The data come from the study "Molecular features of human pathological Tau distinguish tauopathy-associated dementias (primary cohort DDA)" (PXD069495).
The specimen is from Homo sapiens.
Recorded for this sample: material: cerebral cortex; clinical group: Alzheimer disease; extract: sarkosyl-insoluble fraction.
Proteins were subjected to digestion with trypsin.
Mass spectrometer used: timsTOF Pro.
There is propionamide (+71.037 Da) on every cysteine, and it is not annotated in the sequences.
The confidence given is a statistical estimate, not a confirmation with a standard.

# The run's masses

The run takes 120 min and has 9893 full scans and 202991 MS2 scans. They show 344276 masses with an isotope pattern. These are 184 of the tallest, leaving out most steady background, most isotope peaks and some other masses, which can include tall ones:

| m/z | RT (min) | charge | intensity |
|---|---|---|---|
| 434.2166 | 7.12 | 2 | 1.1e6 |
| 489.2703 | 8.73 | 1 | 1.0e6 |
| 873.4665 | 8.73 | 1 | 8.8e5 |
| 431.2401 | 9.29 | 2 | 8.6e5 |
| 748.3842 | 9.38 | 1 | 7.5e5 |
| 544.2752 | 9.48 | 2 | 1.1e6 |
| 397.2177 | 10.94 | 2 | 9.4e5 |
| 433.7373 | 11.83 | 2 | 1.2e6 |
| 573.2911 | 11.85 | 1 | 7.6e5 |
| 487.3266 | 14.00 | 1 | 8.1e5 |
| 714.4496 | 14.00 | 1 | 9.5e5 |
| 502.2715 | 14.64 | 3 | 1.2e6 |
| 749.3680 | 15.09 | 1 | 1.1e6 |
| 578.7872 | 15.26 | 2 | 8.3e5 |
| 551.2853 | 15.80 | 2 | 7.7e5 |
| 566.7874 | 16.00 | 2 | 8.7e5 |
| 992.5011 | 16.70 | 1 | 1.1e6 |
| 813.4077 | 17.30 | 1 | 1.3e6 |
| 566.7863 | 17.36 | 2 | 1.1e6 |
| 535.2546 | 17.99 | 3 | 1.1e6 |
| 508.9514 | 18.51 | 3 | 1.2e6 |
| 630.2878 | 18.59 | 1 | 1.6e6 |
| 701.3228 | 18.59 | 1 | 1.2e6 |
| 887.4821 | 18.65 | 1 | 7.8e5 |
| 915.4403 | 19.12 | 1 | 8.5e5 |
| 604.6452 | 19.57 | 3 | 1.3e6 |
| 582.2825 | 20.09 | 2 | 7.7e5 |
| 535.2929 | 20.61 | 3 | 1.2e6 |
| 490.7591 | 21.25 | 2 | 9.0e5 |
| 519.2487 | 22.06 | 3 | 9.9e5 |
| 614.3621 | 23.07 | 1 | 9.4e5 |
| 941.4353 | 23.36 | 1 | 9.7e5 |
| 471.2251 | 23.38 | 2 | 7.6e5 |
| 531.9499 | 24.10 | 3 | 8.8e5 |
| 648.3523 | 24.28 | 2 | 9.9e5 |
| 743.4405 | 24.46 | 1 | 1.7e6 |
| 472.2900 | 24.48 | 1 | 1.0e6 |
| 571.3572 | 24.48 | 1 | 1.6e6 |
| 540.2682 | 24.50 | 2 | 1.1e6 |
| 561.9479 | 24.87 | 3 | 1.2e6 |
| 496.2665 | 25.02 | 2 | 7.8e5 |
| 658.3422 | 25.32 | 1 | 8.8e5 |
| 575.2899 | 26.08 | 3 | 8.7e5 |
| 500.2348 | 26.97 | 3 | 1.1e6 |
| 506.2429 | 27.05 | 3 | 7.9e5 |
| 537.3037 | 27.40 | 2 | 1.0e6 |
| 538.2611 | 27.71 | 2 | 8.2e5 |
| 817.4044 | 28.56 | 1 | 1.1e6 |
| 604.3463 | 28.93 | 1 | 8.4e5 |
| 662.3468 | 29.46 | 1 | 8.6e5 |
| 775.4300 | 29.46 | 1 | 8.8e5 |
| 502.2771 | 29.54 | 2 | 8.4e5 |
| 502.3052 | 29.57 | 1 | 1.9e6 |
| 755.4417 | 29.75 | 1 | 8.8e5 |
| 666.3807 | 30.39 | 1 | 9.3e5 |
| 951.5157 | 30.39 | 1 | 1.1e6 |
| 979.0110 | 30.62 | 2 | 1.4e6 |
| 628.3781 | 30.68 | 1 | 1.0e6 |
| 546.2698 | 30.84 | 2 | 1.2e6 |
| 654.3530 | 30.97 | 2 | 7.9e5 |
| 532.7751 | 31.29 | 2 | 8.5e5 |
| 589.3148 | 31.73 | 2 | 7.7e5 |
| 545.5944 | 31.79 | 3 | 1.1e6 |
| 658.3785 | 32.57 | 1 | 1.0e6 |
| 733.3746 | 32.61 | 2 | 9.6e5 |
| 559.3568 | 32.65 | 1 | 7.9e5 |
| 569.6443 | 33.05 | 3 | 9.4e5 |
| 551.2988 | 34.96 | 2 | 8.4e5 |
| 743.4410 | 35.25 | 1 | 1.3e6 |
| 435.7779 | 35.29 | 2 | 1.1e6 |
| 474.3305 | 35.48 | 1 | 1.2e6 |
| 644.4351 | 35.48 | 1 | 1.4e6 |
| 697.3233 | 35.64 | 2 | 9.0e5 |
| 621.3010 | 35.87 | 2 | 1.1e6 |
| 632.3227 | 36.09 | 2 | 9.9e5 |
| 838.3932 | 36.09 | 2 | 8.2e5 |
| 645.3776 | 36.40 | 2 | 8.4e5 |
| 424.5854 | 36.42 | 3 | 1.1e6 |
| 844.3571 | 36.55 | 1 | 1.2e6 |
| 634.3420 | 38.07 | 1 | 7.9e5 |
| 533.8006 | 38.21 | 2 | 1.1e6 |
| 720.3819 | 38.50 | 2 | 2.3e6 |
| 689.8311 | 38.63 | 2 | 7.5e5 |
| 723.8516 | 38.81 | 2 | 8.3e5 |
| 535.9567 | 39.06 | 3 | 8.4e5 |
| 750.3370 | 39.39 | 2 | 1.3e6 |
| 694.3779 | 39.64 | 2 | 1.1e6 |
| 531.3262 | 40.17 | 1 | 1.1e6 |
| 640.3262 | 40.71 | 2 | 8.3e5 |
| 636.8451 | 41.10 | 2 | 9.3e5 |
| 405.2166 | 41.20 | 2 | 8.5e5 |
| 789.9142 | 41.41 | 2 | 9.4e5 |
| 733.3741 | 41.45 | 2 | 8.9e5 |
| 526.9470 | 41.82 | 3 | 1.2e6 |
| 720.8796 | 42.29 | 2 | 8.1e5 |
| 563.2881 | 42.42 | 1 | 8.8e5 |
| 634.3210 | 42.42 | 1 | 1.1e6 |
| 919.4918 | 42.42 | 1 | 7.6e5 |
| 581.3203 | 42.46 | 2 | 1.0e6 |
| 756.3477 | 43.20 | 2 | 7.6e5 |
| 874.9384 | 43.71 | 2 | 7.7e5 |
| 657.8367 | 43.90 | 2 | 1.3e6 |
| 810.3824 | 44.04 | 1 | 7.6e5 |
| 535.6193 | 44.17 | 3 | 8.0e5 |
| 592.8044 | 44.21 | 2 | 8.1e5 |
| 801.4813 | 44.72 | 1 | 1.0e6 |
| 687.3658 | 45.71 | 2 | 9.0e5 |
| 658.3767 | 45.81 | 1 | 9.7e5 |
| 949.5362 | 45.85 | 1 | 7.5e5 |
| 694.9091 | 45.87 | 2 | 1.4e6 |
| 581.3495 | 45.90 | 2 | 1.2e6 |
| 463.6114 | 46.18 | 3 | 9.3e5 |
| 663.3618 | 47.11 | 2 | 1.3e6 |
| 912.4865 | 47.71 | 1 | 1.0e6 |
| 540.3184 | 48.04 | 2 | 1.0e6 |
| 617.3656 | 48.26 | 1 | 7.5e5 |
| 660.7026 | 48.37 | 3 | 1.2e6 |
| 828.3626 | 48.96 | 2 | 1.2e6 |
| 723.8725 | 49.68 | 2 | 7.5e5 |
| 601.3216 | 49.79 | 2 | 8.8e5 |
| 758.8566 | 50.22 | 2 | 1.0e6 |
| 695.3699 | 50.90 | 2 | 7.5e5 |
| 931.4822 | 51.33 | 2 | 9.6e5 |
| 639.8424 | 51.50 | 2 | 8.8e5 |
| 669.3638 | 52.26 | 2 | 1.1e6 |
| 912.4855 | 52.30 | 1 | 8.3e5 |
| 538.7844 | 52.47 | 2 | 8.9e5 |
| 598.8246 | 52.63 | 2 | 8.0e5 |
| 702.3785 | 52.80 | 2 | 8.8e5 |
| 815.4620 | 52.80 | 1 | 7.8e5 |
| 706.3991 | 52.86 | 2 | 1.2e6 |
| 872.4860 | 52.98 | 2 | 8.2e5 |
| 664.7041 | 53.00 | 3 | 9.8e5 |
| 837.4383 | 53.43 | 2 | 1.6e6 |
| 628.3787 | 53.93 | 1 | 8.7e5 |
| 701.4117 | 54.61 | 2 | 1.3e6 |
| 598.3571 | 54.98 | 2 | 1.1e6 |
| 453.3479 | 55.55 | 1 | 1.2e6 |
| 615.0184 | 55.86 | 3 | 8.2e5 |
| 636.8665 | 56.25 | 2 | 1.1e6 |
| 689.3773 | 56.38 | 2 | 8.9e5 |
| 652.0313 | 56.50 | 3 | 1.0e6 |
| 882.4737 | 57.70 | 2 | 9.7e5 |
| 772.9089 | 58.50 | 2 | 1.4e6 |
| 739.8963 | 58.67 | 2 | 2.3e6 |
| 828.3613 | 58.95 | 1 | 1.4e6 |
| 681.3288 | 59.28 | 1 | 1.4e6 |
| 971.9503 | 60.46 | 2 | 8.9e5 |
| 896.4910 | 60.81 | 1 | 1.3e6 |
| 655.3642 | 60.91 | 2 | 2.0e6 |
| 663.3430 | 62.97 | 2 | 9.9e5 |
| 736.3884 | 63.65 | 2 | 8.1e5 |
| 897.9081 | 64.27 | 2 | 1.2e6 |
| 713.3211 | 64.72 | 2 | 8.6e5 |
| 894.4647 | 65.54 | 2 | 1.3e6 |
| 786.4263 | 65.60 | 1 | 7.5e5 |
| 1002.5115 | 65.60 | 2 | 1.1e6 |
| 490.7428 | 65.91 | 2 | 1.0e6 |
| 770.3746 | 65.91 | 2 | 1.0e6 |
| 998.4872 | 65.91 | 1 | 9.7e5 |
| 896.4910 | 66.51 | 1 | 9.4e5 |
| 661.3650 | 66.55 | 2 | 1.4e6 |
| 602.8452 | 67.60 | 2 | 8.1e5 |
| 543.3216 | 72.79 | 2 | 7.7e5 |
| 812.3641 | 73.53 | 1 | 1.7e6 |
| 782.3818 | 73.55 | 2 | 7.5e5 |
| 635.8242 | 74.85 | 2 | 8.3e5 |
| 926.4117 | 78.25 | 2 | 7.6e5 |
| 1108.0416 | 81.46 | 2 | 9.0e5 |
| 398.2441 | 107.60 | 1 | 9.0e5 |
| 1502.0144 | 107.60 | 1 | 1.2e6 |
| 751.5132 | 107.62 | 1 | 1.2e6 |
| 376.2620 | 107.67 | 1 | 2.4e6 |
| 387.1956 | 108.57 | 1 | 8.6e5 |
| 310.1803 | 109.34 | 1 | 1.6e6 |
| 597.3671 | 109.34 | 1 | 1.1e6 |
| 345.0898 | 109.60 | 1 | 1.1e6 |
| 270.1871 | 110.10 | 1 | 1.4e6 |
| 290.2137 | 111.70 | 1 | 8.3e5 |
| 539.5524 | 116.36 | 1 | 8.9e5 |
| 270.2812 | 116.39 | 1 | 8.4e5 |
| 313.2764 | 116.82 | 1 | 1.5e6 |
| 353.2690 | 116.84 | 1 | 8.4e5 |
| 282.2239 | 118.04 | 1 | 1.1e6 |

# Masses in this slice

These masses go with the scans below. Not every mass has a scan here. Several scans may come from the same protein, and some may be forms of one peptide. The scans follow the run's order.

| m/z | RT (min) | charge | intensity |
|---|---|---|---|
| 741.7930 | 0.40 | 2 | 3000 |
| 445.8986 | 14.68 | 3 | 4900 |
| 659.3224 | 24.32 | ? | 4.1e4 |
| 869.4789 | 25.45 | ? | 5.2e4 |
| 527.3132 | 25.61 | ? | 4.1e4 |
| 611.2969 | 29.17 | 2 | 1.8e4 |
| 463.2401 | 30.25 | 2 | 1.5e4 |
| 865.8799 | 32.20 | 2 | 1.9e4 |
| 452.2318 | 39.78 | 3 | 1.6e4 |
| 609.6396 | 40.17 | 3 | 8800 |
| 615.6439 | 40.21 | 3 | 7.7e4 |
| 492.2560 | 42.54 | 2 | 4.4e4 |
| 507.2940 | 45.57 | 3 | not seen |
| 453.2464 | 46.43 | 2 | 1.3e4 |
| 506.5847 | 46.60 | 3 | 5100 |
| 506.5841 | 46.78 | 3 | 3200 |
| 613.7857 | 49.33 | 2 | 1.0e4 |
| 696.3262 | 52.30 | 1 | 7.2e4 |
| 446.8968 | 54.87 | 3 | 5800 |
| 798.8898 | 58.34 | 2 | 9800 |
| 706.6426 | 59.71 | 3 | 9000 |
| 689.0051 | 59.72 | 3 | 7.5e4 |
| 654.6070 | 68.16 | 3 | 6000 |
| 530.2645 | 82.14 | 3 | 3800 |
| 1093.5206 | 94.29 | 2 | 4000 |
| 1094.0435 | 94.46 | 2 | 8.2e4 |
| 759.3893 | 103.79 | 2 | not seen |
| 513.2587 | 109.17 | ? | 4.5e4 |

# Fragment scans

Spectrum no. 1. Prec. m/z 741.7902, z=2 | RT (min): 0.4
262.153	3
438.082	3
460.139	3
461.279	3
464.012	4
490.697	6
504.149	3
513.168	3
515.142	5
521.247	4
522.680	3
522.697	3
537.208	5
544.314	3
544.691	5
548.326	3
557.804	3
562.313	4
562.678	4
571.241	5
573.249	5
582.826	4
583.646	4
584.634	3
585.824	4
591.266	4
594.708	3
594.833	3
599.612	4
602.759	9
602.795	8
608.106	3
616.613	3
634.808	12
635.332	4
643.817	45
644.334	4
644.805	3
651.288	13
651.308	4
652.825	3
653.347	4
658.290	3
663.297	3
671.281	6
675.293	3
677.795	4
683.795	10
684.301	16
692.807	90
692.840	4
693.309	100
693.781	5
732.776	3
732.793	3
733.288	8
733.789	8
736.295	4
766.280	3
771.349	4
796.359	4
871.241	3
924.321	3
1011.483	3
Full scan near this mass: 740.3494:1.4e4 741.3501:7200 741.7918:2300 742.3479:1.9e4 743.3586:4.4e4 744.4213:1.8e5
Top hit: no confident match

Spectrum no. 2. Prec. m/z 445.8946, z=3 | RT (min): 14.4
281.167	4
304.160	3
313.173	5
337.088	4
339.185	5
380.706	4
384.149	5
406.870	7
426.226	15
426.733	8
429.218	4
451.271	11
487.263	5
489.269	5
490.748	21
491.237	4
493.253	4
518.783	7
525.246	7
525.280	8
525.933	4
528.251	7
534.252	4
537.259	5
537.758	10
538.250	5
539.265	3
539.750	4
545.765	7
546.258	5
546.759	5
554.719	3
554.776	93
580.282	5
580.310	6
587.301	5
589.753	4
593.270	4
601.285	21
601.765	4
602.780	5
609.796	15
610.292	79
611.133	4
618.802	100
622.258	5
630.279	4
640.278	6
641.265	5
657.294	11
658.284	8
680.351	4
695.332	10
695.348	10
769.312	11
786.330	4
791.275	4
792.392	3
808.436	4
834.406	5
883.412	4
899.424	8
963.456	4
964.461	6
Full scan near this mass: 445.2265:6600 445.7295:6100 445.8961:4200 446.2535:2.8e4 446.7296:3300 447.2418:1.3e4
Top hit: VQQERDELYR - very high, 99%
From: Dynein regulatory complex subunit 4 (GAS8, O95995)
Assignments: 451.271: y3, 580.310: y4, 695.332: y5, 426.226: y6²⁺, 490.748: y7²⁺, 554.776: y8²⁺, 618.802: y9²⁺, 834.406: y6-NH3, 963.456: y7-NH3, 545.765: y8-H2O²⁺, 546.258: y8-NH3²⁺, 609.796: y9-H2O²⁺, 610.292: y9-NH3²⁺, 491.237: b8-NH3²⁺, 546.759: y8-NH3²⁺ M+1

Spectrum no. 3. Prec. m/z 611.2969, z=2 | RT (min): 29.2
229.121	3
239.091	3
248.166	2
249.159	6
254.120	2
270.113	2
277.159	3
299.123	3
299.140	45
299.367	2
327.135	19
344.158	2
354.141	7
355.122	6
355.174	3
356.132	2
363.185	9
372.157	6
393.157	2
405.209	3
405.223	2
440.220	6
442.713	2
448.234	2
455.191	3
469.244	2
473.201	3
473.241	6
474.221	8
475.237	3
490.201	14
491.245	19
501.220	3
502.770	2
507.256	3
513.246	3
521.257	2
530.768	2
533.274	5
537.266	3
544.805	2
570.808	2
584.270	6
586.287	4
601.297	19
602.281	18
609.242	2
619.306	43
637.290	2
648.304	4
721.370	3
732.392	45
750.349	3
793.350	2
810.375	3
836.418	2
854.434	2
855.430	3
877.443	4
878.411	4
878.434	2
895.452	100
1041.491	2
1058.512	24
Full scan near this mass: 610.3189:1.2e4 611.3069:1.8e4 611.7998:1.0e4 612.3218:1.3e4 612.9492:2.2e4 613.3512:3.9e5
Top hit: YYYIQQDTK - very high, 99%
From: Annexin A2 (ANXA2, P07355) (or a close relative)
Assignments: 363.185: y3, 491.245: y4, 619.306: y5, 732.392: y6, 895.452: y7, 448.234: y7²⁺, 1058.512: y8, 327.135: b2, 490.201: b3, 473.241: y4-H2O, 474.221: y4-NH3, 601.297: y5-H2O, 877.443: y7-H2O, 878.434: y7-NH3, 1041.491: y8-NH3, 521.257: y8-NH3²⁺, 299.140: a2, 602.281: p-H2O²⁺, 440.220: int(YYI), 473.201: int(QQDT), 533.274: int(YIQQ)

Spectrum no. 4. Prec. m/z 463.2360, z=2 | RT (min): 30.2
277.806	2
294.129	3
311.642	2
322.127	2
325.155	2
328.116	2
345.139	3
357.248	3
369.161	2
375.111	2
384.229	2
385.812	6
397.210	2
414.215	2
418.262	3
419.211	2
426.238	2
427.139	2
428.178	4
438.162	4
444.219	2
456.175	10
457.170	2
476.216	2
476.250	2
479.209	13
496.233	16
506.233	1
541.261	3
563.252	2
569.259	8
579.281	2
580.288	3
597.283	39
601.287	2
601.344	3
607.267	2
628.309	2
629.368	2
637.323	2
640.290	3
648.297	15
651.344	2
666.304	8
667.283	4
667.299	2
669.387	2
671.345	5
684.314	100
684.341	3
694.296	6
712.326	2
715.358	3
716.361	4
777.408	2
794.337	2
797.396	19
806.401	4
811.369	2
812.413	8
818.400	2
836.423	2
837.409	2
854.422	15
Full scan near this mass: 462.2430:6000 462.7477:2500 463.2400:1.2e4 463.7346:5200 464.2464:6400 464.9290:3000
Top hit: AGLSTCFR - very high, 99%
From: Serine--tRNA ligase, cytoplasmic (SARS1, P49591)
Assignments: 496.233: y3, 597.283: y4, 684.314: y5, 797.396: y6, 854.422: y7, 479.209: y3-NH3, 666.304: y5-H2O, 667.283: y5-NH3, 476.216: int(LSTC)

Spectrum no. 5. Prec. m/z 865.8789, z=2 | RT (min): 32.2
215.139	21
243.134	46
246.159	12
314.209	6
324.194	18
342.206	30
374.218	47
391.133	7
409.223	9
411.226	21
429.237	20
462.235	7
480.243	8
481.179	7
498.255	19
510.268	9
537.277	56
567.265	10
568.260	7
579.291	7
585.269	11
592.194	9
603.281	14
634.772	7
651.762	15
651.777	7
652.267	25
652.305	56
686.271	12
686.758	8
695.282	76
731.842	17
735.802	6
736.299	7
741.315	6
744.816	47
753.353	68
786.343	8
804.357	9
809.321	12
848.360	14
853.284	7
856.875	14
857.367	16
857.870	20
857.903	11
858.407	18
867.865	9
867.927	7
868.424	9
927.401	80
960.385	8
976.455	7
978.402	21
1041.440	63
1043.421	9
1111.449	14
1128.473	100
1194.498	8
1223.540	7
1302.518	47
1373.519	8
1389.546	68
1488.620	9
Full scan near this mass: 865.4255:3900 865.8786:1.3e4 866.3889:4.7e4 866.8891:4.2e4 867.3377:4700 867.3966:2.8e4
Top hit: ELVSCSNCTDYQAR - very high, 99%
From: Serine--tRNA ligase, cytoplasmic (SARS1, P49591)
Assignments: 246.159: y2, 374.218: y3, 537.277: y4, 652.305: y5, 753.353: y6, 927.401: y7, 1041.440: y8, 1128.473: y9, 1302.518: y10, 651.762: y10²⁺, 1389.546: y11, 695.282: y11²⁺, 1488.620: y12, 744.816: y12²⁺, 243.134: b2, 342.206: b3, 429.237: b4, 603.281: b5, 804.357: b7, 978.402: b8, 1111.449: y9-NH3, 686.271: y11-H2O²⁺, 686.758: y11-NH3²⁺, 735.802: y12-H2O²⁺, 736.299: y12-NH3²⁺, 324.194: b3-H2O, 411.226: b4-H2O, 585.269: b5-H2O, 786.343: b7-H2O, 960.385: b8-H2O, 215.139: a2, 314.209: a3, 856.875: p-H2O²⁺, 857.367: p-NH3²⁺, 857.870: p-NH3²⁺ M+1

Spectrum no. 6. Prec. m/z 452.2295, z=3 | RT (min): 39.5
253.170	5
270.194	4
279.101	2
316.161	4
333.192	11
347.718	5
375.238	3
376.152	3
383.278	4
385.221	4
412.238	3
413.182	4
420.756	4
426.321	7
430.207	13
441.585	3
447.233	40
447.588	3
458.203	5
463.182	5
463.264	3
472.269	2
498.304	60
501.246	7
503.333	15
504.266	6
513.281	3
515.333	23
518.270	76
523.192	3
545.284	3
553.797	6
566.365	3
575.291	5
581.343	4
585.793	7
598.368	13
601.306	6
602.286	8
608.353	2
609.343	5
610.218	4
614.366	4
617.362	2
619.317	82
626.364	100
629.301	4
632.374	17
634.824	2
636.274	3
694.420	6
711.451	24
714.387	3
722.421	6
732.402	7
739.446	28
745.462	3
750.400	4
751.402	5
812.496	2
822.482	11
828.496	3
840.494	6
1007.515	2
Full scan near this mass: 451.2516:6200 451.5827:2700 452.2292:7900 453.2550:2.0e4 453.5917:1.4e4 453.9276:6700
Top hit: SPYDM[+15.9949]LESIRK - high, 85%
From: Annexin A2 (ANXA2, P07355) (or a close relative)
Assignments: 503.333: y4, 632.374: y5, 745.462: y6, 1007.515: y8, 504.266: y8²⁺, 585.793: y9²⁺, 463.182: b4, 610.218: b5, 614.366: y5-H2O, 828.496: y7-CH4SO, 553.797: y9-CH4SO²⁺

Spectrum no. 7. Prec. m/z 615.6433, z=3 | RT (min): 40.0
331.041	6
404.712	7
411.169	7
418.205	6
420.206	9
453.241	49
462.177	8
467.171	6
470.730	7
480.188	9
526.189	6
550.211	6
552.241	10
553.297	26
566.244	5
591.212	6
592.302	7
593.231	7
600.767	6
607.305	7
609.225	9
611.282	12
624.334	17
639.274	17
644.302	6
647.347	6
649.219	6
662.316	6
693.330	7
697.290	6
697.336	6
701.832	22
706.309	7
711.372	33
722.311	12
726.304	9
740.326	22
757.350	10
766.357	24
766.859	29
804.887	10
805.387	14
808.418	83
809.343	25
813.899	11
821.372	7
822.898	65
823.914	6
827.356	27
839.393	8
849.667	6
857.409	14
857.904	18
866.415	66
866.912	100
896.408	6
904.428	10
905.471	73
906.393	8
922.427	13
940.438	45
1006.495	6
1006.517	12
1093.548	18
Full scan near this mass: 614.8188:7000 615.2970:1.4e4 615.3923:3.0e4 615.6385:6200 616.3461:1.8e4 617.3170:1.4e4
Top hit: LSLEGDHSTPPSAYGSVK - very high, 99%
From: Annexin A2 (ANXA2, P07355) (or a close relative)
Assignments: 553.297: y5, 624.334: y6, 711.372: y7, 808.418: y8, 404.712: y8²⁺, 905.471: y9, 453.241: y9²⁺, 1006.517: y10, 1093.548: y11, 701.832: y14²⁺, 766.357: y15²⁺, 822.898: y16²⁺, 866.415: y17²⁺, 839.393: b8, 420.206: b8²⁺, 940.438: b9, 470.730: b9²⁺, 611.282: b12²⁺, 607.305: y6-NH3, 693.330: y14-NH3²⁺, 757.350: y15-H2O²⁺, 813.899: y16-H2O²⁺, 857.409: y17-H2O²⁺, 857.904: y17-NH3²⁺, 821.372: b8-H2O, 922.427: b9-H2O, 766.859: y15²⁺ M+1, 866.912: y17²⁺ M+1

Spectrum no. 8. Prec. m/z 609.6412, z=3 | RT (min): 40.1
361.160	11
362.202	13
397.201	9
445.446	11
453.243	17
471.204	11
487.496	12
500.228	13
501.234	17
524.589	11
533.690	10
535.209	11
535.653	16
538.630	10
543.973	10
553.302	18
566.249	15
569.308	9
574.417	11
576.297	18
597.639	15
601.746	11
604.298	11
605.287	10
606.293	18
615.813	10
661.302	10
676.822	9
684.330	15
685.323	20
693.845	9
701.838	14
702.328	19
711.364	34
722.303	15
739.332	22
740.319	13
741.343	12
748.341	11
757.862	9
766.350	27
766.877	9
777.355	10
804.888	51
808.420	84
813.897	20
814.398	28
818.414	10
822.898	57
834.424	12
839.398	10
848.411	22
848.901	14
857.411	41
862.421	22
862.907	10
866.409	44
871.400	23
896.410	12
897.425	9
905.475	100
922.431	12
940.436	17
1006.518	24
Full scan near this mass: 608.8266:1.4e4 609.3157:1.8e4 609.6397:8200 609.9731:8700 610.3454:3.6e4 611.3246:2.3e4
Relative to scan 7, the neutral mass is about 18.01 Da lighter. Shared peaks include that scan's y7, y8, y9, y9²⁺, y10, y14²⁺, y15²⁺ and y16²⁺. Moved by the same mass, divided by the ion's charge: that scan's b9 to 922.431, y17²⁺ to 857.411.
Top hit: LS[-18.0106]LEGDHSTPPSAYGSVK - high, 85%
From: Annexin A2 (ANXA2, P07355) (or a close relative)
Assignments: 553.302: y5, 711.364: y7, 808.420: y8, 905.475: y9, 453.243: y9²⁺, 1006.518: y10, 615.813: y12²⁺, 701.838: y14²⁺, 766.350: y15²⁺, 822.898: y16²⁺, 857.411: y17²⁺, 922.431: b9, 813.897: y16-H2O²⁺, 814.398: y16-NH3²⁺, 848.411: y17-H2O²⁺, 848.901: y17-NH3²⁺, 501.234: b10-H2O²⁺

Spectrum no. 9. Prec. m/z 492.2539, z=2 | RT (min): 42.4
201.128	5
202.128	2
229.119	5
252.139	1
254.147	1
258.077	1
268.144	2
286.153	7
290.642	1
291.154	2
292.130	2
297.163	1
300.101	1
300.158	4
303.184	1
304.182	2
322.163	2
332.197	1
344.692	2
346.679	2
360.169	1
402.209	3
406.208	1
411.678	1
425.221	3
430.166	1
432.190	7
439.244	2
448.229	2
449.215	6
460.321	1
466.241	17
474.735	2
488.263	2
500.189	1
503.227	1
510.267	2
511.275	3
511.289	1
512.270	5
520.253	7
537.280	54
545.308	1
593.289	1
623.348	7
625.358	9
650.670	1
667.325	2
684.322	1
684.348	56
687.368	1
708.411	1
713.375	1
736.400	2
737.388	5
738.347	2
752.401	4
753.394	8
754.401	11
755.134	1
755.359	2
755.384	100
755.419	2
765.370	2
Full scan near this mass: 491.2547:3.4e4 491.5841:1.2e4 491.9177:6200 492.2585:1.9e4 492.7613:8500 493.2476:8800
Top hit: DIAFAYQR - very high, 98%
From: Annexin A2 (ANXA2, P07355)
Assignments: 466.241: y3, 537.280: y4, 684.348: y5, 755.384: y6, 229.119: b2, 300.158: b3, 286.153: y2-NH3, 448.229: y3-H2O, 449.215: y3-NH3, 520.253: y4-NH3, 667.325: y5-NH3, 292.130: int(YQ), 332.197: int(IAF)

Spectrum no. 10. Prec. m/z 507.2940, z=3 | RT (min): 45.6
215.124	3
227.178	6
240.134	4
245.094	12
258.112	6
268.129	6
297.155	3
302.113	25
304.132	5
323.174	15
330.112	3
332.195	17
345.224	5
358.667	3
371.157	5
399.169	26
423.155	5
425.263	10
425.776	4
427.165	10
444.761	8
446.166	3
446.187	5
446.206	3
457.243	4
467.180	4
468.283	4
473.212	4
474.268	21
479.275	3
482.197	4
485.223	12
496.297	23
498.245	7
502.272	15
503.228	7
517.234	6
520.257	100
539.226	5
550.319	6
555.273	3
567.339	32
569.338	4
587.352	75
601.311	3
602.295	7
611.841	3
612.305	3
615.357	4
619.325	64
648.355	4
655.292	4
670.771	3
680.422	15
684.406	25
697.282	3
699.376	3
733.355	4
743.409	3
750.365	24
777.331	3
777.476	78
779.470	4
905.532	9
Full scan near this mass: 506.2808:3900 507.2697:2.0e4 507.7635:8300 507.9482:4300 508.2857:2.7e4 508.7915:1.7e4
Top hit: LIATSEQPIAALHR - very high, 99%
From: Serine--tRNA ligase, cytoplasmic (SARS1, P49591)
Assignments: 425.263: y3, 496.297: y4, 567.339: y5, 680.422: y6, 777.476: y7, 905.532: y8, 611.841: y11²⁺, 227.178: b2, 479.275: y4-NH3, 550.319: y5-NH3, 444.761: y8-NH3²⁺, 468.283: b5-H2O, 446.187: int(TSEQ)

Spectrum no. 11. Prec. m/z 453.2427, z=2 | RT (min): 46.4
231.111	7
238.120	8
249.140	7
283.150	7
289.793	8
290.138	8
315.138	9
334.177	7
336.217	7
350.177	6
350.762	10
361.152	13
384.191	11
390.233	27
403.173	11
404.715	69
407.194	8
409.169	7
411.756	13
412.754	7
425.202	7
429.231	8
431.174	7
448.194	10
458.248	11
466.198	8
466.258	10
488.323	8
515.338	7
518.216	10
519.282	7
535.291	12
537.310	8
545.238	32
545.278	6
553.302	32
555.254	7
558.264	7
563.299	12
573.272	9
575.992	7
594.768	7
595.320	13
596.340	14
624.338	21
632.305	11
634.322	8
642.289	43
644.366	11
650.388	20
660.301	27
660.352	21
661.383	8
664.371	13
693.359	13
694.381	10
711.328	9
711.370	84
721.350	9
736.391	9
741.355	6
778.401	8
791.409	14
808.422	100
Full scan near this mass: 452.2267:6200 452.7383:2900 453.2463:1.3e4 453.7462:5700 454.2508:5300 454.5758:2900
Compared with scan 7, the neutral mass is about 939.44 Da lighter. The peaks in common include scan 7's y5, y6, y7, y8 and y8²⁺.
Top hit: PPSAYGSVK - very high, 99%
From: Annexin A2 (ANXA2, P07355) (or a close relative)
Assignments: 390.233: y4, 553.302: y5, 624.338: y6, 711.370: y7, 808.422: y8, 404.715: y8²⁺, 573.272: b6, 660.301: b7, 535.291: y5-H2O, 693.359: y7-H2O, 555.254: b6-H2O, 642.289: b7-H2O, 741.355: b8-H2O, 545.278: a6, 632.305: a7, 407.194: int(YGSV)

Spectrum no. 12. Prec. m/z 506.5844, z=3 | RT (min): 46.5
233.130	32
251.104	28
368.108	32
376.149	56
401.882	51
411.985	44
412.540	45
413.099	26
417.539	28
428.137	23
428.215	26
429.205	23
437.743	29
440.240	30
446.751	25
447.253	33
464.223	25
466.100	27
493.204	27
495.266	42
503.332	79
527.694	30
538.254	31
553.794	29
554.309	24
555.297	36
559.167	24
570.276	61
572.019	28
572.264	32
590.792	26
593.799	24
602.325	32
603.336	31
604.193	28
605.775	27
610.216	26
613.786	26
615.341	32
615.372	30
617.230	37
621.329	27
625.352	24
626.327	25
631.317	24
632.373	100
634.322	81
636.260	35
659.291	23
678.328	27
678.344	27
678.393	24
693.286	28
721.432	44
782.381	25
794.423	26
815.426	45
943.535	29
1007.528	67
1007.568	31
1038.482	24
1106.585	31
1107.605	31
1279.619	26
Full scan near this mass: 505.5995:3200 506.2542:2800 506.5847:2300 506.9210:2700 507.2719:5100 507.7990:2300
Against scan 6, this peptide measures about 163.06 Da heavier. The peaks in common include that scan's y4, y5 and y8.
Top hit: YSPYDM[+15.9949]LESIRK - moderate, 80%
From: Annexin A2 (ANXA2, P07355) (or a close relative), if the peptide is right
Assignments: 503.332: y4, 632.373: y5, 446.751: y7²⁺, 1007.528: y8, 634.322: y10²⁺, 251.104: b2, 615.341: y5-NH3, 437.743: y7-H2O²⁺, 495.266: y8-H2O²⁺, 1106.585: y9-CH4SO, 602.325: y10-CH4SO²⁺, 493.204: b4-H2O, 376.149: int(PYD)

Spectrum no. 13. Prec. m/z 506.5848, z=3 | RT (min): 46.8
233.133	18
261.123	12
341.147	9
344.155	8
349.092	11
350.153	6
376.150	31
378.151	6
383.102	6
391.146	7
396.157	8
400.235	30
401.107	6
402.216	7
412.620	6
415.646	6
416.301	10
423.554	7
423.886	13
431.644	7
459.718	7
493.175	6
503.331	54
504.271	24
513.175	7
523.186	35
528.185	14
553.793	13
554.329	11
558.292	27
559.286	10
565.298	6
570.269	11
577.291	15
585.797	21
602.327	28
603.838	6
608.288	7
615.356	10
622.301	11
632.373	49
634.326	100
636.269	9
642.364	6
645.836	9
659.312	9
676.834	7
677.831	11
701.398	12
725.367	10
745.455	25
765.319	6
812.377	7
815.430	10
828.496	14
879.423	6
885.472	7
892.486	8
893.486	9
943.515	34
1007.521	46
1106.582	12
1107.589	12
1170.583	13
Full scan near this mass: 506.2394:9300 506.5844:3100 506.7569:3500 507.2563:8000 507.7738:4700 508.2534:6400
Compared with scan 6, this peptide measures about 163.07 Da heavier. The peaks in common include scan 6's y4, y5, y6, y8, y8²⁺ and y9²⁺.
Top hit: YSPYDM[+15.9949]LESIRK - very high, 99%
From: Annexin A2 (ANXA2, P07355) (or a close relative)
Assignments: 416.301: y3, 503.331: y4, 632.373: y5, 745.455: y6, 892.486: y7, 1007.521: y8, 504.271: y8²⁺, 1170.583: y9, 585.797: y9²⁺, 634.326: y10²⁺, 677.831: y11²⁺, 615.356: y5-NH3, 828.496: y7-CH4SO, 943.515: y8-CH4SO, 1106.582: y9-CH4SO, 553.793: y9-CH4SO²⁺, 577.291: y9-NH3²⁺, 602.327: y10-CH4SO²⁺, 645.836: y11-CH4SO²⁺, 376.150: int(PYD), 523.186: int(PYDM[+15.9949]), 636.269: int(PYDM[+15.9949]L), 893.486: y7 M+1, 1107.589: y9-CH4SO M+1

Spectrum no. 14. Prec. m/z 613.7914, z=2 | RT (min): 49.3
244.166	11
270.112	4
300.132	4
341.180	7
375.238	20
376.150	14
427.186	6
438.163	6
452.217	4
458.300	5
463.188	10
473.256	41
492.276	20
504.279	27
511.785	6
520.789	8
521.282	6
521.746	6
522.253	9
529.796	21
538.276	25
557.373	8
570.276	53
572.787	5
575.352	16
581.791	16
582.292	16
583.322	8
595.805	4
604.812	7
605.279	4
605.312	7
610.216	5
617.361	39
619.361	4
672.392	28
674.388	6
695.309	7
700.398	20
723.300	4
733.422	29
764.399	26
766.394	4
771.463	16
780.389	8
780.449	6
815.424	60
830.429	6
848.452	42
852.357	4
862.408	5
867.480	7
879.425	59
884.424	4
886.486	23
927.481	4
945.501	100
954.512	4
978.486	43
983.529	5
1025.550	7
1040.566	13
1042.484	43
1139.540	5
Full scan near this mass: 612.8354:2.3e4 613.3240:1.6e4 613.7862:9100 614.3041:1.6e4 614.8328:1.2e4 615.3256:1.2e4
Relative to scan 6, this peptide measures about 128.10 Da lighter. The peaks in common include scan 6's b4 and b5. Moved by the same mass, divided by the ion's charge: scan 6's y4 to 375.238 (y3 here), y5 to 504.279 (y4 here), y6 to 617.361 (y5 here), y8 to 879.425 (y7 here), y9²⁺ to 521.746 (y8²⁺ here).
Top hit: SPYDM[+15.9949]LESIR - very high, 99%
From: Annexin A2 (ANXA2, P07355) (or a close relative)
Assignments: 375.238: y3, 504.279: y4, 617.361: y5, 764.399: y6, 879.425: y7, 1042.484: y8, 521.746: y8²⁺, 1139.540: y9, 570.276: y9²⁺, 463.188: b4, 610.216: b5, 723.300: b6, 852.357: b7, 700.398: y6-CH4SO, 815.424: y7-CH4SO, 862.408: y7-NH3, 978.486: y8-CH4SO, 538.276: y9-CH4SO²⁺, 695.309: a6, 581.791: p-CH4SO²⁺, 605.279: p-NH3²⁺, 376.150: int(PYD), 582.292: p-CH4SO²⁺ M+1

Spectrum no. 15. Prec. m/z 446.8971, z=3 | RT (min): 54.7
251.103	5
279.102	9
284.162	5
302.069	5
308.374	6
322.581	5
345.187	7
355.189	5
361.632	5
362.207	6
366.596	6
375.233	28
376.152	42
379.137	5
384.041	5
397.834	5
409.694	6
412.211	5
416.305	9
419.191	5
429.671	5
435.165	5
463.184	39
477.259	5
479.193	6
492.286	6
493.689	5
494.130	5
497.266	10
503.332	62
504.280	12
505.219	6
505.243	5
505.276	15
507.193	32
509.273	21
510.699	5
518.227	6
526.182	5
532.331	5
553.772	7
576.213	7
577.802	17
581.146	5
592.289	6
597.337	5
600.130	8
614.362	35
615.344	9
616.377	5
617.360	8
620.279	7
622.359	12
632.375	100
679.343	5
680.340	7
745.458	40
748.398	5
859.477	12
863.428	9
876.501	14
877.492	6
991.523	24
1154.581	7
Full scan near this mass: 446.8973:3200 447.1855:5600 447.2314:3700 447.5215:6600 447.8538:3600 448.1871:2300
Compared with scan 6, this peptide measures about 16.00 Da lighter. Recurring here: that scan's b4, y4, y5 and y6. Shifted by that mass, divided by the ion's charge: scan 6's y8 to 991.523, y9²⁺ to 577.802.
Top hit: SPYDMLESIRK - very high, 99%
From: Annexin A2 (ANXA2, P07355) (or a close relative)
Assignments: 416.305: y3, 503.332: y4, 632.375: y5, 745.458: y6, 876.501: y7, 991.523: y8, 1154.581: y9, 577.802: y9²⁺, 463.184: b4, 614.362: y5-H2O, 615.344: y5-NH3, 859.477: y7-NH3, 576.213: b5-H2O, 376.152: int(PYD), 507.193: int(PYDM), 620.279: int(PYDML)

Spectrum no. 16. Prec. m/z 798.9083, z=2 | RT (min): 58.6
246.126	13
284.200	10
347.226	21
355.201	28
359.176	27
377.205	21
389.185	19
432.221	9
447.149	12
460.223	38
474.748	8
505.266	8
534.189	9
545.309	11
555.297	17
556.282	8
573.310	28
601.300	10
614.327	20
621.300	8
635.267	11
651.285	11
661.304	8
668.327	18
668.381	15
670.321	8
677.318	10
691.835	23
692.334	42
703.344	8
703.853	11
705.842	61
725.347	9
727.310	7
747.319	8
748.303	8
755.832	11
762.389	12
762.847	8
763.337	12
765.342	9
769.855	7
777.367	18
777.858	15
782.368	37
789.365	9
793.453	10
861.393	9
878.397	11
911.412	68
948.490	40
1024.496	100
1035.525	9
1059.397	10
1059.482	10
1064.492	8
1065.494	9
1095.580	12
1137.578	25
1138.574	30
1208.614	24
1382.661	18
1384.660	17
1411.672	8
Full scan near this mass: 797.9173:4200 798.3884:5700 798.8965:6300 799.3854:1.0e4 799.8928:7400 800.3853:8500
Top hit: TICAILENYQTEK - very high, 99%
From: Serine--tRNA ligase, cytoplasmic (SARS1, P49591)
Assignments: 377.205: y3, 505.266: y4, 668.327: y5, 782.368: y6, 911.412: y7, 1024.496: y8, 1137.578: y9, 1208.614: y10, 1382.661: y11, 691.835: y11²⁺, 389.185: b3, 460.223: b4, 573.310: b5, 765.342: y6-NH3, 555.297: b5-H2O, 668.381: b6-H2O, 545.309: a5, 359.176: int(ICA), 1138.574: y9 M+1

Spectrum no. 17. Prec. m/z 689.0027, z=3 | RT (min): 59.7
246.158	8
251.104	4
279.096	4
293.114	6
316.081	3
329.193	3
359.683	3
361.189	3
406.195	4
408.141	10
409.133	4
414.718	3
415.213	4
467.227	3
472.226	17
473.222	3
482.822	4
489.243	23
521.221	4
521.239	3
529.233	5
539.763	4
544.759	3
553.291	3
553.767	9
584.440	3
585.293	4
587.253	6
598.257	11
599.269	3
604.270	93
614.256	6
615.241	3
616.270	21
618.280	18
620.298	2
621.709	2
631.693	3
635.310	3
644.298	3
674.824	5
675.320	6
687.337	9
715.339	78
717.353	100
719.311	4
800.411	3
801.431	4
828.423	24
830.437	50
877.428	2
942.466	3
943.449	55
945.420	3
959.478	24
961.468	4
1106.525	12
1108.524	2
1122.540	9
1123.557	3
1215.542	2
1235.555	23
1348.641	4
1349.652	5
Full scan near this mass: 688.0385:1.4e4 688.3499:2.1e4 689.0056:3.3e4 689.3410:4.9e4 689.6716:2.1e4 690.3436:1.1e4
Top hit: RAEDGSVIDYELIDQDAR - very high, 99%
From: Annexin A2 (ANXA2, P07355)
Assignments: 246.158: y2, 361.189: y3, 489.243: y4, 604.270: y5, 717.353: y6, 830.437: y7, 959.478: y8, 1122.540: y9, 529.233: b5, 616.270: b6, 715.339: b7, 828.423: b8, 414.718: b8²⁺, 943.449: b9, 472.226: b9²⁺, 1106.525: b10, 553.767: b10²⁺, 1235.555: b11, 618.280: b11²⁺, 1348.641: b12, 674.824: b12²⁺, 942.466: y8-NH3, 598.257: b6-H2O, 406.195: b8-NH3²⁺, 544.759: b10-H2O²⁺, 329.193: a3, 251.104: int(DY-CO), 279.096: int(DY), 293.114: int(YE), 408.141: int(DYE), 521.221: int(IDYE), 675.320: b12²⁺ M+1, 1349.652: b12 M+1

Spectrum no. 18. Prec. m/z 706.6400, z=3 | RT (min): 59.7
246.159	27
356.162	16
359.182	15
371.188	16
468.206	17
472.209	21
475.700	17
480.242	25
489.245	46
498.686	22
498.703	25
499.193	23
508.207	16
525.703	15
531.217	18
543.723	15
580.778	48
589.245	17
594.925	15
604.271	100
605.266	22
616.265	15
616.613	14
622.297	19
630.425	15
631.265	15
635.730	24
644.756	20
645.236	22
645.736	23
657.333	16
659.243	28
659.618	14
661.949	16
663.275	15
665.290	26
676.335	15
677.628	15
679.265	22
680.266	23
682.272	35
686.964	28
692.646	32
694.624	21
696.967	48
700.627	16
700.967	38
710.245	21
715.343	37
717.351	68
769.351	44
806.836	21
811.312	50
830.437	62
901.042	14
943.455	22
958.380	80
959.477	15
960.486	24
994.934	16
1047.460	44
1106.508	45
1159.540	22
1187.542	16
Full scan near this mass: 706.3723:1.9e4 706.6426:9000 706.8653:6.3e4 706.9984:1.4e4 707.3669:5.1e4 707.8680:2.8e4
Relative to scan 17, the neutral mass is about 52.91 Da heavier. The peaks in common include scan 17's b6, b7, y2, y4, y5, y6, y7 and y8. Shifted by that mass, divided by the ion's charge: scan 17's b9²⁺ to 498.686.
Top hit: RAEDGSVIDYELIDQDAR + an iron(III) ion in place of three protons (+52.911 Da) (site open) - high, 90%
From: Annexin A2 (ANXA2, P07355)
Assignments: 246.159: y2, 489.245: y4, 604.271: y5, 717.351: y6, 359.182: y6²⁺, 830.437: y7, 959.477: y8, 480.242: y8²⁺, 645.736: y10²⁺, 472.209: b4, 616.265: b6, 715.343: b7, 498.686: b9²⁺, 635.730: b11-H2O²⁺, 806.836: b14-NH3²⁺, 700.627: p-H2O³⁺, 700.967: p-NH3³⁺

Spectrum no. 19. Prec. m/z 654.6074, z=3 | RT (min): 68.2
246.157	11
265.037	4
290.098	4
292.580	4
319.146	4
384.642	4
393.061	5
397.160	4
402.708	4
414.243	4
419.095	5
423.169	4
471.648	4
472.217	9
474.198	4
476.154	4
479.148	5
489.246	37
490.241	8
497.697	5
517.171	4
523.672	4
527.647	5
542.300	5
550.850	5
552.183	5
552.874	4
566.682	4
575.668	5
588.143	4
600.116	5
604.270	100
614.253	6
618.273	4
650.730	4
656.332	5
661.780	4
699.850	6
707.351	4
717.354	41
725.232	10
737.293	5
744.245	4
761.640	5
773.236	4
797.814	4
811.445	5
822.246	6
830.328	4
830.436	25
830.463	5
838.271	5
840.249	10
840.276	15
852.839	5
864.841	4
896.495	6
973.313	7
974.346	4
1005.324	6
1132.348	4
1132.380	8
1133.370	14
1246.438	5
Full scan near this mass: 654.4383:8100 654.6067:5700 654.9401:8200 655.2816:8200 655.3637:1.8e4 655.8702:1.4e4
Top hit: AEDGSVIDYELIDQDAR + an iron(III) ion in place of three protons (+52.911 Da) (site open) - low, 40%
From: Annexin A2 (ANXA2, P07355), if the peptide is right
Assignments: 246.157: y2, 489.246: y4, 604.270: y5, 717.354: y6, 830.436: y7, 725.232: b7, 840.249: b8, 1132.380: b10, 472.217: y4-NH3, 822.246: b8-H2O

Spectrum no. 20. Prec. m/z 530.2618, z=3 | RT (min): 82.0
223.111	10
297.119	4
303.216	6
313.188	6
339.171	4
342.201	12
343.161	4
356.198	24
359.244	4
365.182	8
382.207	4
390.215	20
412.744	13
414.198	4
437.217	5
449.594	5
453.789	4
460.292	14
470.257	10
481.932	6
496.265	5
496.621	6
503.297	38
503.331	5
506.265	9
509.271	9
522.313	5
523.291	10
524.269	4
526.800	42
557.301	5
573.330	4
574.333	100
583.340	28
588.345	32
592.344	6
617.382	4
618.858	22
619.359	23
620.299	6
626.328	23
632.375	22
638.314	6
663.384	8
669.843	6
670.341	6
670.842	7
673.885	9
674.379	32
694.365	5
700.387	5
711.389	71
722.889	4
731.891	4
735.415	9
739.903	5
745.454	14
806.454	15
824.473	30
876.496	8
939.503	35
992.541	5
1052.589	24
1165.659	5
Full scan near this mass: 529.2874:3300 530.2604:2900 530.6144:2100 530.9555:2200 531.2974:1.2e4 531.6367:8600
Relative to scan 15, the neutral mass is about 250.09 Da heavier. Shared peaks include scan 15's y4, y5, y6 and y7.
Top hit: SYSPYDMLESIRK - high, 90%
From: Annexin A2 (ANXA2, P07355) (or a close relative)
Assignments: 303.216: y2, 503.331: y4, 632.375: y5, 745.454: y6, 876.496: y7, 496.265: y8²⁺, 626.328: y10²⁺, 669.843: y11²⁺, 223.111: a2, 670.341: y11²⁺ M+1, 670.842: y11²⁺ M+2
Likely also present: EAINVEQAFQTIAR (3+, m/z 530.62): 359.244: y3, 460.292: y4, 588.345: y5, 735.415: y6, 806.454: y7

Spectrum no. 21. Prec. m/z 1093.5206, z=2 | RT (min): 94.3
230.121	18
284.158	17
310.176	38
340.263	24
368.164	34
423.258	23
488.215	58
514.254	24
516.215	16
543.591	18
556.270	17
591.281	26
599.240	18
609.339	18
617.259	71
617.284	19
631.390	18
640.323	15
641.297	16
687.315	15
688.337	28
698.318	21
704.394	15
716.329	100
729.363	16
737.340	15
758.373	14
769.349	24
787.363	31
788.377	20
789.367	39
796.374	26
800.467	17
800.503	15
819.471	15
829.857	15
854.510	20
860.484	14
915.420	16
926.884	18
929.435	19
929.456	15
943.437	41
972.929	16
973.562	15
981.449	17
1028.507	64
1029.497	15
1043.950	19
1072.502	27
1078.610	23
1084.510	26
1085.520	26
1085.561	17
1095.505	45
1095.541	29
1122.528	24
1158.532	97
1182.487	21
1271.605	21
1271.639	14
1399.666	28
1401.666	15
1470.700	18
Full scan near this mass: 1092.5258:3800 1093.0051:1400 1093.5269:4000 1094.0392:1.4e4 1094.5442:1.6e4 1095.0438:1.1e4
Top hit: EVMQEVAQLSQFDEELYK - very high, 99%
From: Serine--tRNA ligase, cytoplasmic (SARS1, P49591)
Assignments: 310.176: y2, 423.258: y3, 796.374: y6, 943.437: y7, 1158.532: y9, 1271.605: y10, 1399.666: y11, 1470.700: y12, 488.215: b4, 617.259: b5, 716.329: b6, 787.363: b7, 915.420: b8, 1028.507: b9, 599.240: b5-H2O, 698.318: b6-H2O, 769.349: b7-H2O, 1084.510: p-H2O²⁺

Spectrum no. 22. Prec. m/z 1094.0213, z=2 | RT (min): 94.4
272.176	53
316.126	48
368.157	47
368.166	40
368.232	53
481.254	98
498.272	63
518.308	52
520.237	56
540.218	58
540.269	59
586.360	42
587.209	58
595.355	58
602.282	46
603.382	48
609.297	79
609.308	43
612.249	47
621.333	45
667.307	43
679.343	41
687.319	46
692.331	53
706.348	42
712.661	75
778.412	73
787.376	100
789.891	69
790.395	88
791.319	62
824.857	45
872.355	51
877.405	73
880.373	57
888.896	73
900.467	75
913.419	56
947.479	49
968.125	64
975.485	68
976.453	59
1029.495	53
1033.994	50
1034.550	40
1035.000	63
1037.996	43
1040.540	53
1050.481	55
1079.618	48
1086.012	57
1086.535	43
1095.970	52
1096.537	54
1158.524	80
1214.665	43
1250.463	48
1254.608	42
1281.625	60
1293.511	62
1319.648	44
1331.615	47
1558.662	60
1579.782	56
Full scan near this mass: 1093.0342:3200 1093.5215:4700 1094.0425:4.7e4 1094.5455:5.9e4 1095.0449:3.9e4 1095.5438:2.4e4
Top hit: no reliable match

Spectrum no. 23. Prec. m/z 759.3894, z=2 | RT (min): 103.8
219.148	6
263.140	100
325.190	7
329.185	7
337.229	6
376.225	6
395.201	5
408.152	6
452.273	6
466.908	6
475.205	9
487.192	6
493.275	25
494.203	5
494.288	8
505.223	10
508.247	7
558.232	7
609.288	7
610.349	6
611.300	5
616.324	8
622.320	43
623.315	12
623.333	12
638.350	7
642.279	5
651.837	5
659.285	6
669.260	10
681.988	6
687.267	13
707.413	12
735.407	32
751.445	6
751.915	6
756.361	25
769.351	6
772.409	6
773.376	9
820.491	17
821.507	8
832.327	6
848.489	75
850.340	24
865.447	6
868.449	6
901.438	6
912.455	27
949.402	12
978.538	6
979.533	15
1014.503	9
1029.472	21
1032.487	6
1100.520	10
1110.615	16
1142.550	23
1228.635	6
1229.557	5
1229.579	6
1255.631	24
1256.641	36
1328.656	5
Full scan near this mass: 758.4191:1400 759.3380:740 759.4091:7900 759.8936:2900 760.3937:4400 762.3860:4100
Top hit: EFMPPGLQELIPF - moderate, 65%
From: Serine--tRNA ligase, cytoplasmic (SARS1, P49591), if the peptide is right
Assignments: 263.140: y2, 376.225: y3, 1110.615: y10, 408.152: b3, 659.285: b6, 1029.472: b9, 1142.550: b10, 1255.631: b11, 487.192: b4-H2O, 493.275: int(PPGLQ), 622.320: int(PPGLQE), 638.350: int(PGLQEL), 1256.641: b11 M+1

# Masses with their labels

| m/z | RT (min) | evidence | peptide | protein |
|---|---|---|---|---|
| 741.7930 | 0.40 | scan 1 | unknown | - |
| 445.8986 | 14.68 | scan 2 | VQQERDELYR | GAS8 |
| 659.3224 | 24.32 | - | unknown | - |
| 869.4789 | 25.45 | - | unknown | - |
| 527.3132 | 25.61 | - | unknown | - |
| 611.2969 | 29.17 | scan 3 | YYYIQQDTK | ANXA2 (or a close relative) |
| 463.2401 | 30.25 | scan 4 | AGLSTCFR | SARS1 |
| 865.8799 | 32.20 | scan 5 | ELVSCSNCTDYQAR | SARS1 |
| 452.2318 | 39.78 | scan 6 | SPYDM[+15.9949]LESIRK | ANXA2 (or a close relative) |
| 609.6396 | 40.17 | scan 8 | LS[-18.0106]LEGDHSTPPSAYGSVK | ANXA2 (or a close relative) |
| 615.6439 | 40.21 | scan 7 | LSLEGDHSTPPSAYGSVK | ANXA2 (or a close relative) |
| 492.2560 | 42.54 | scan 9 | DIAFAYQR | ANXA2 |
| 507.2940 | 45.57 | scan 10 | LIATSEQPIAALHR | SARS1 |
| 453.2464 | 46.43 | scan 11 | PPSAYGSVK | ANXA2 (or a close relative) |
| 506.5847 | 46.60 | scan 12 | YSPYDM[+15.9949]LESIRK (uncertain) | ANXA2 (or a close relative), if the peptide is right |
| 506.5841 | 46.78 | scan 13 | YSPYDM[+15.9949]LESIRK | ANXA2 (or a close relative) |
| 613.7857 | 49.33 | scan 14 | SPYDM[+15.9949]LESIR | ANXA2 (or a close relative) |
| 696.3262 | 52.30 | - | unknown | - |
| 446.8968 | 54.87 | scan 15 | SPYDMLESIRK | ANXA2 (or a close relative) |
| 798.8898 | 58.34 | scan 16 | TICAILENYQTEK | SARS1 |
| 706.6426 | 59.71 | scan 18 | RAEDGSVIDYELIDQDAR with an iron(III) ion in place of three protons (+52.911 Da); the site is not settled | ANXA2 |
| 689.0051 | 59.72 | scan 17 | RAEDGSVIDYELIDQDAR | ANXA2 |
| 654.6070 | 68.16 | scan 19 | AEDGSVIDYELIDQDAR with an iron(III) ion in place of three protons (+52.911 Da); the site is not settled (only a guess) | ANXA2, if the peptide is right |
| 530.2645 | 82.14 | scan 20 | SYSPYDMLESIRK | ANXA2 (or a close relative) |
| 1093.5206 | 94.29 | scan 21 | EVMQEVAQLSQFDEELYK | SARS1 |
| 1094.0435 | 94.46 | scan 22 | unknown | - |
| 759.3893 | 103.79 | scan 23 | EFMPPGLQELIPF (uncertain) | SARS1, if the peptide is right |
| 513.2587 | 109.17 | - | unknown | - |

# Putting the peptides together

- Scans 3, 6, 7, 8, 9, 11, 13, 14, 15, 17, 18 and 20: 9 peptides of Annexin A2 (ANXA2, P07355). These scans cover residues 11-28, 70-77, 179-196, 234-246 and 316-324 of its 339 residues. 7 of the peptides could also come from a close relative. Scans 12 and 19 may belong here too.
- Scans 4, 5, 10, 16 and 21: 5 peptides of Serine--tRNA ligase, cytoplasmic (SARS1, P49591). These scans cover residues 232-249, 268-281, 295-302, 391-404 and 436-448 of its 514 residues. Scan 23 may belong here too.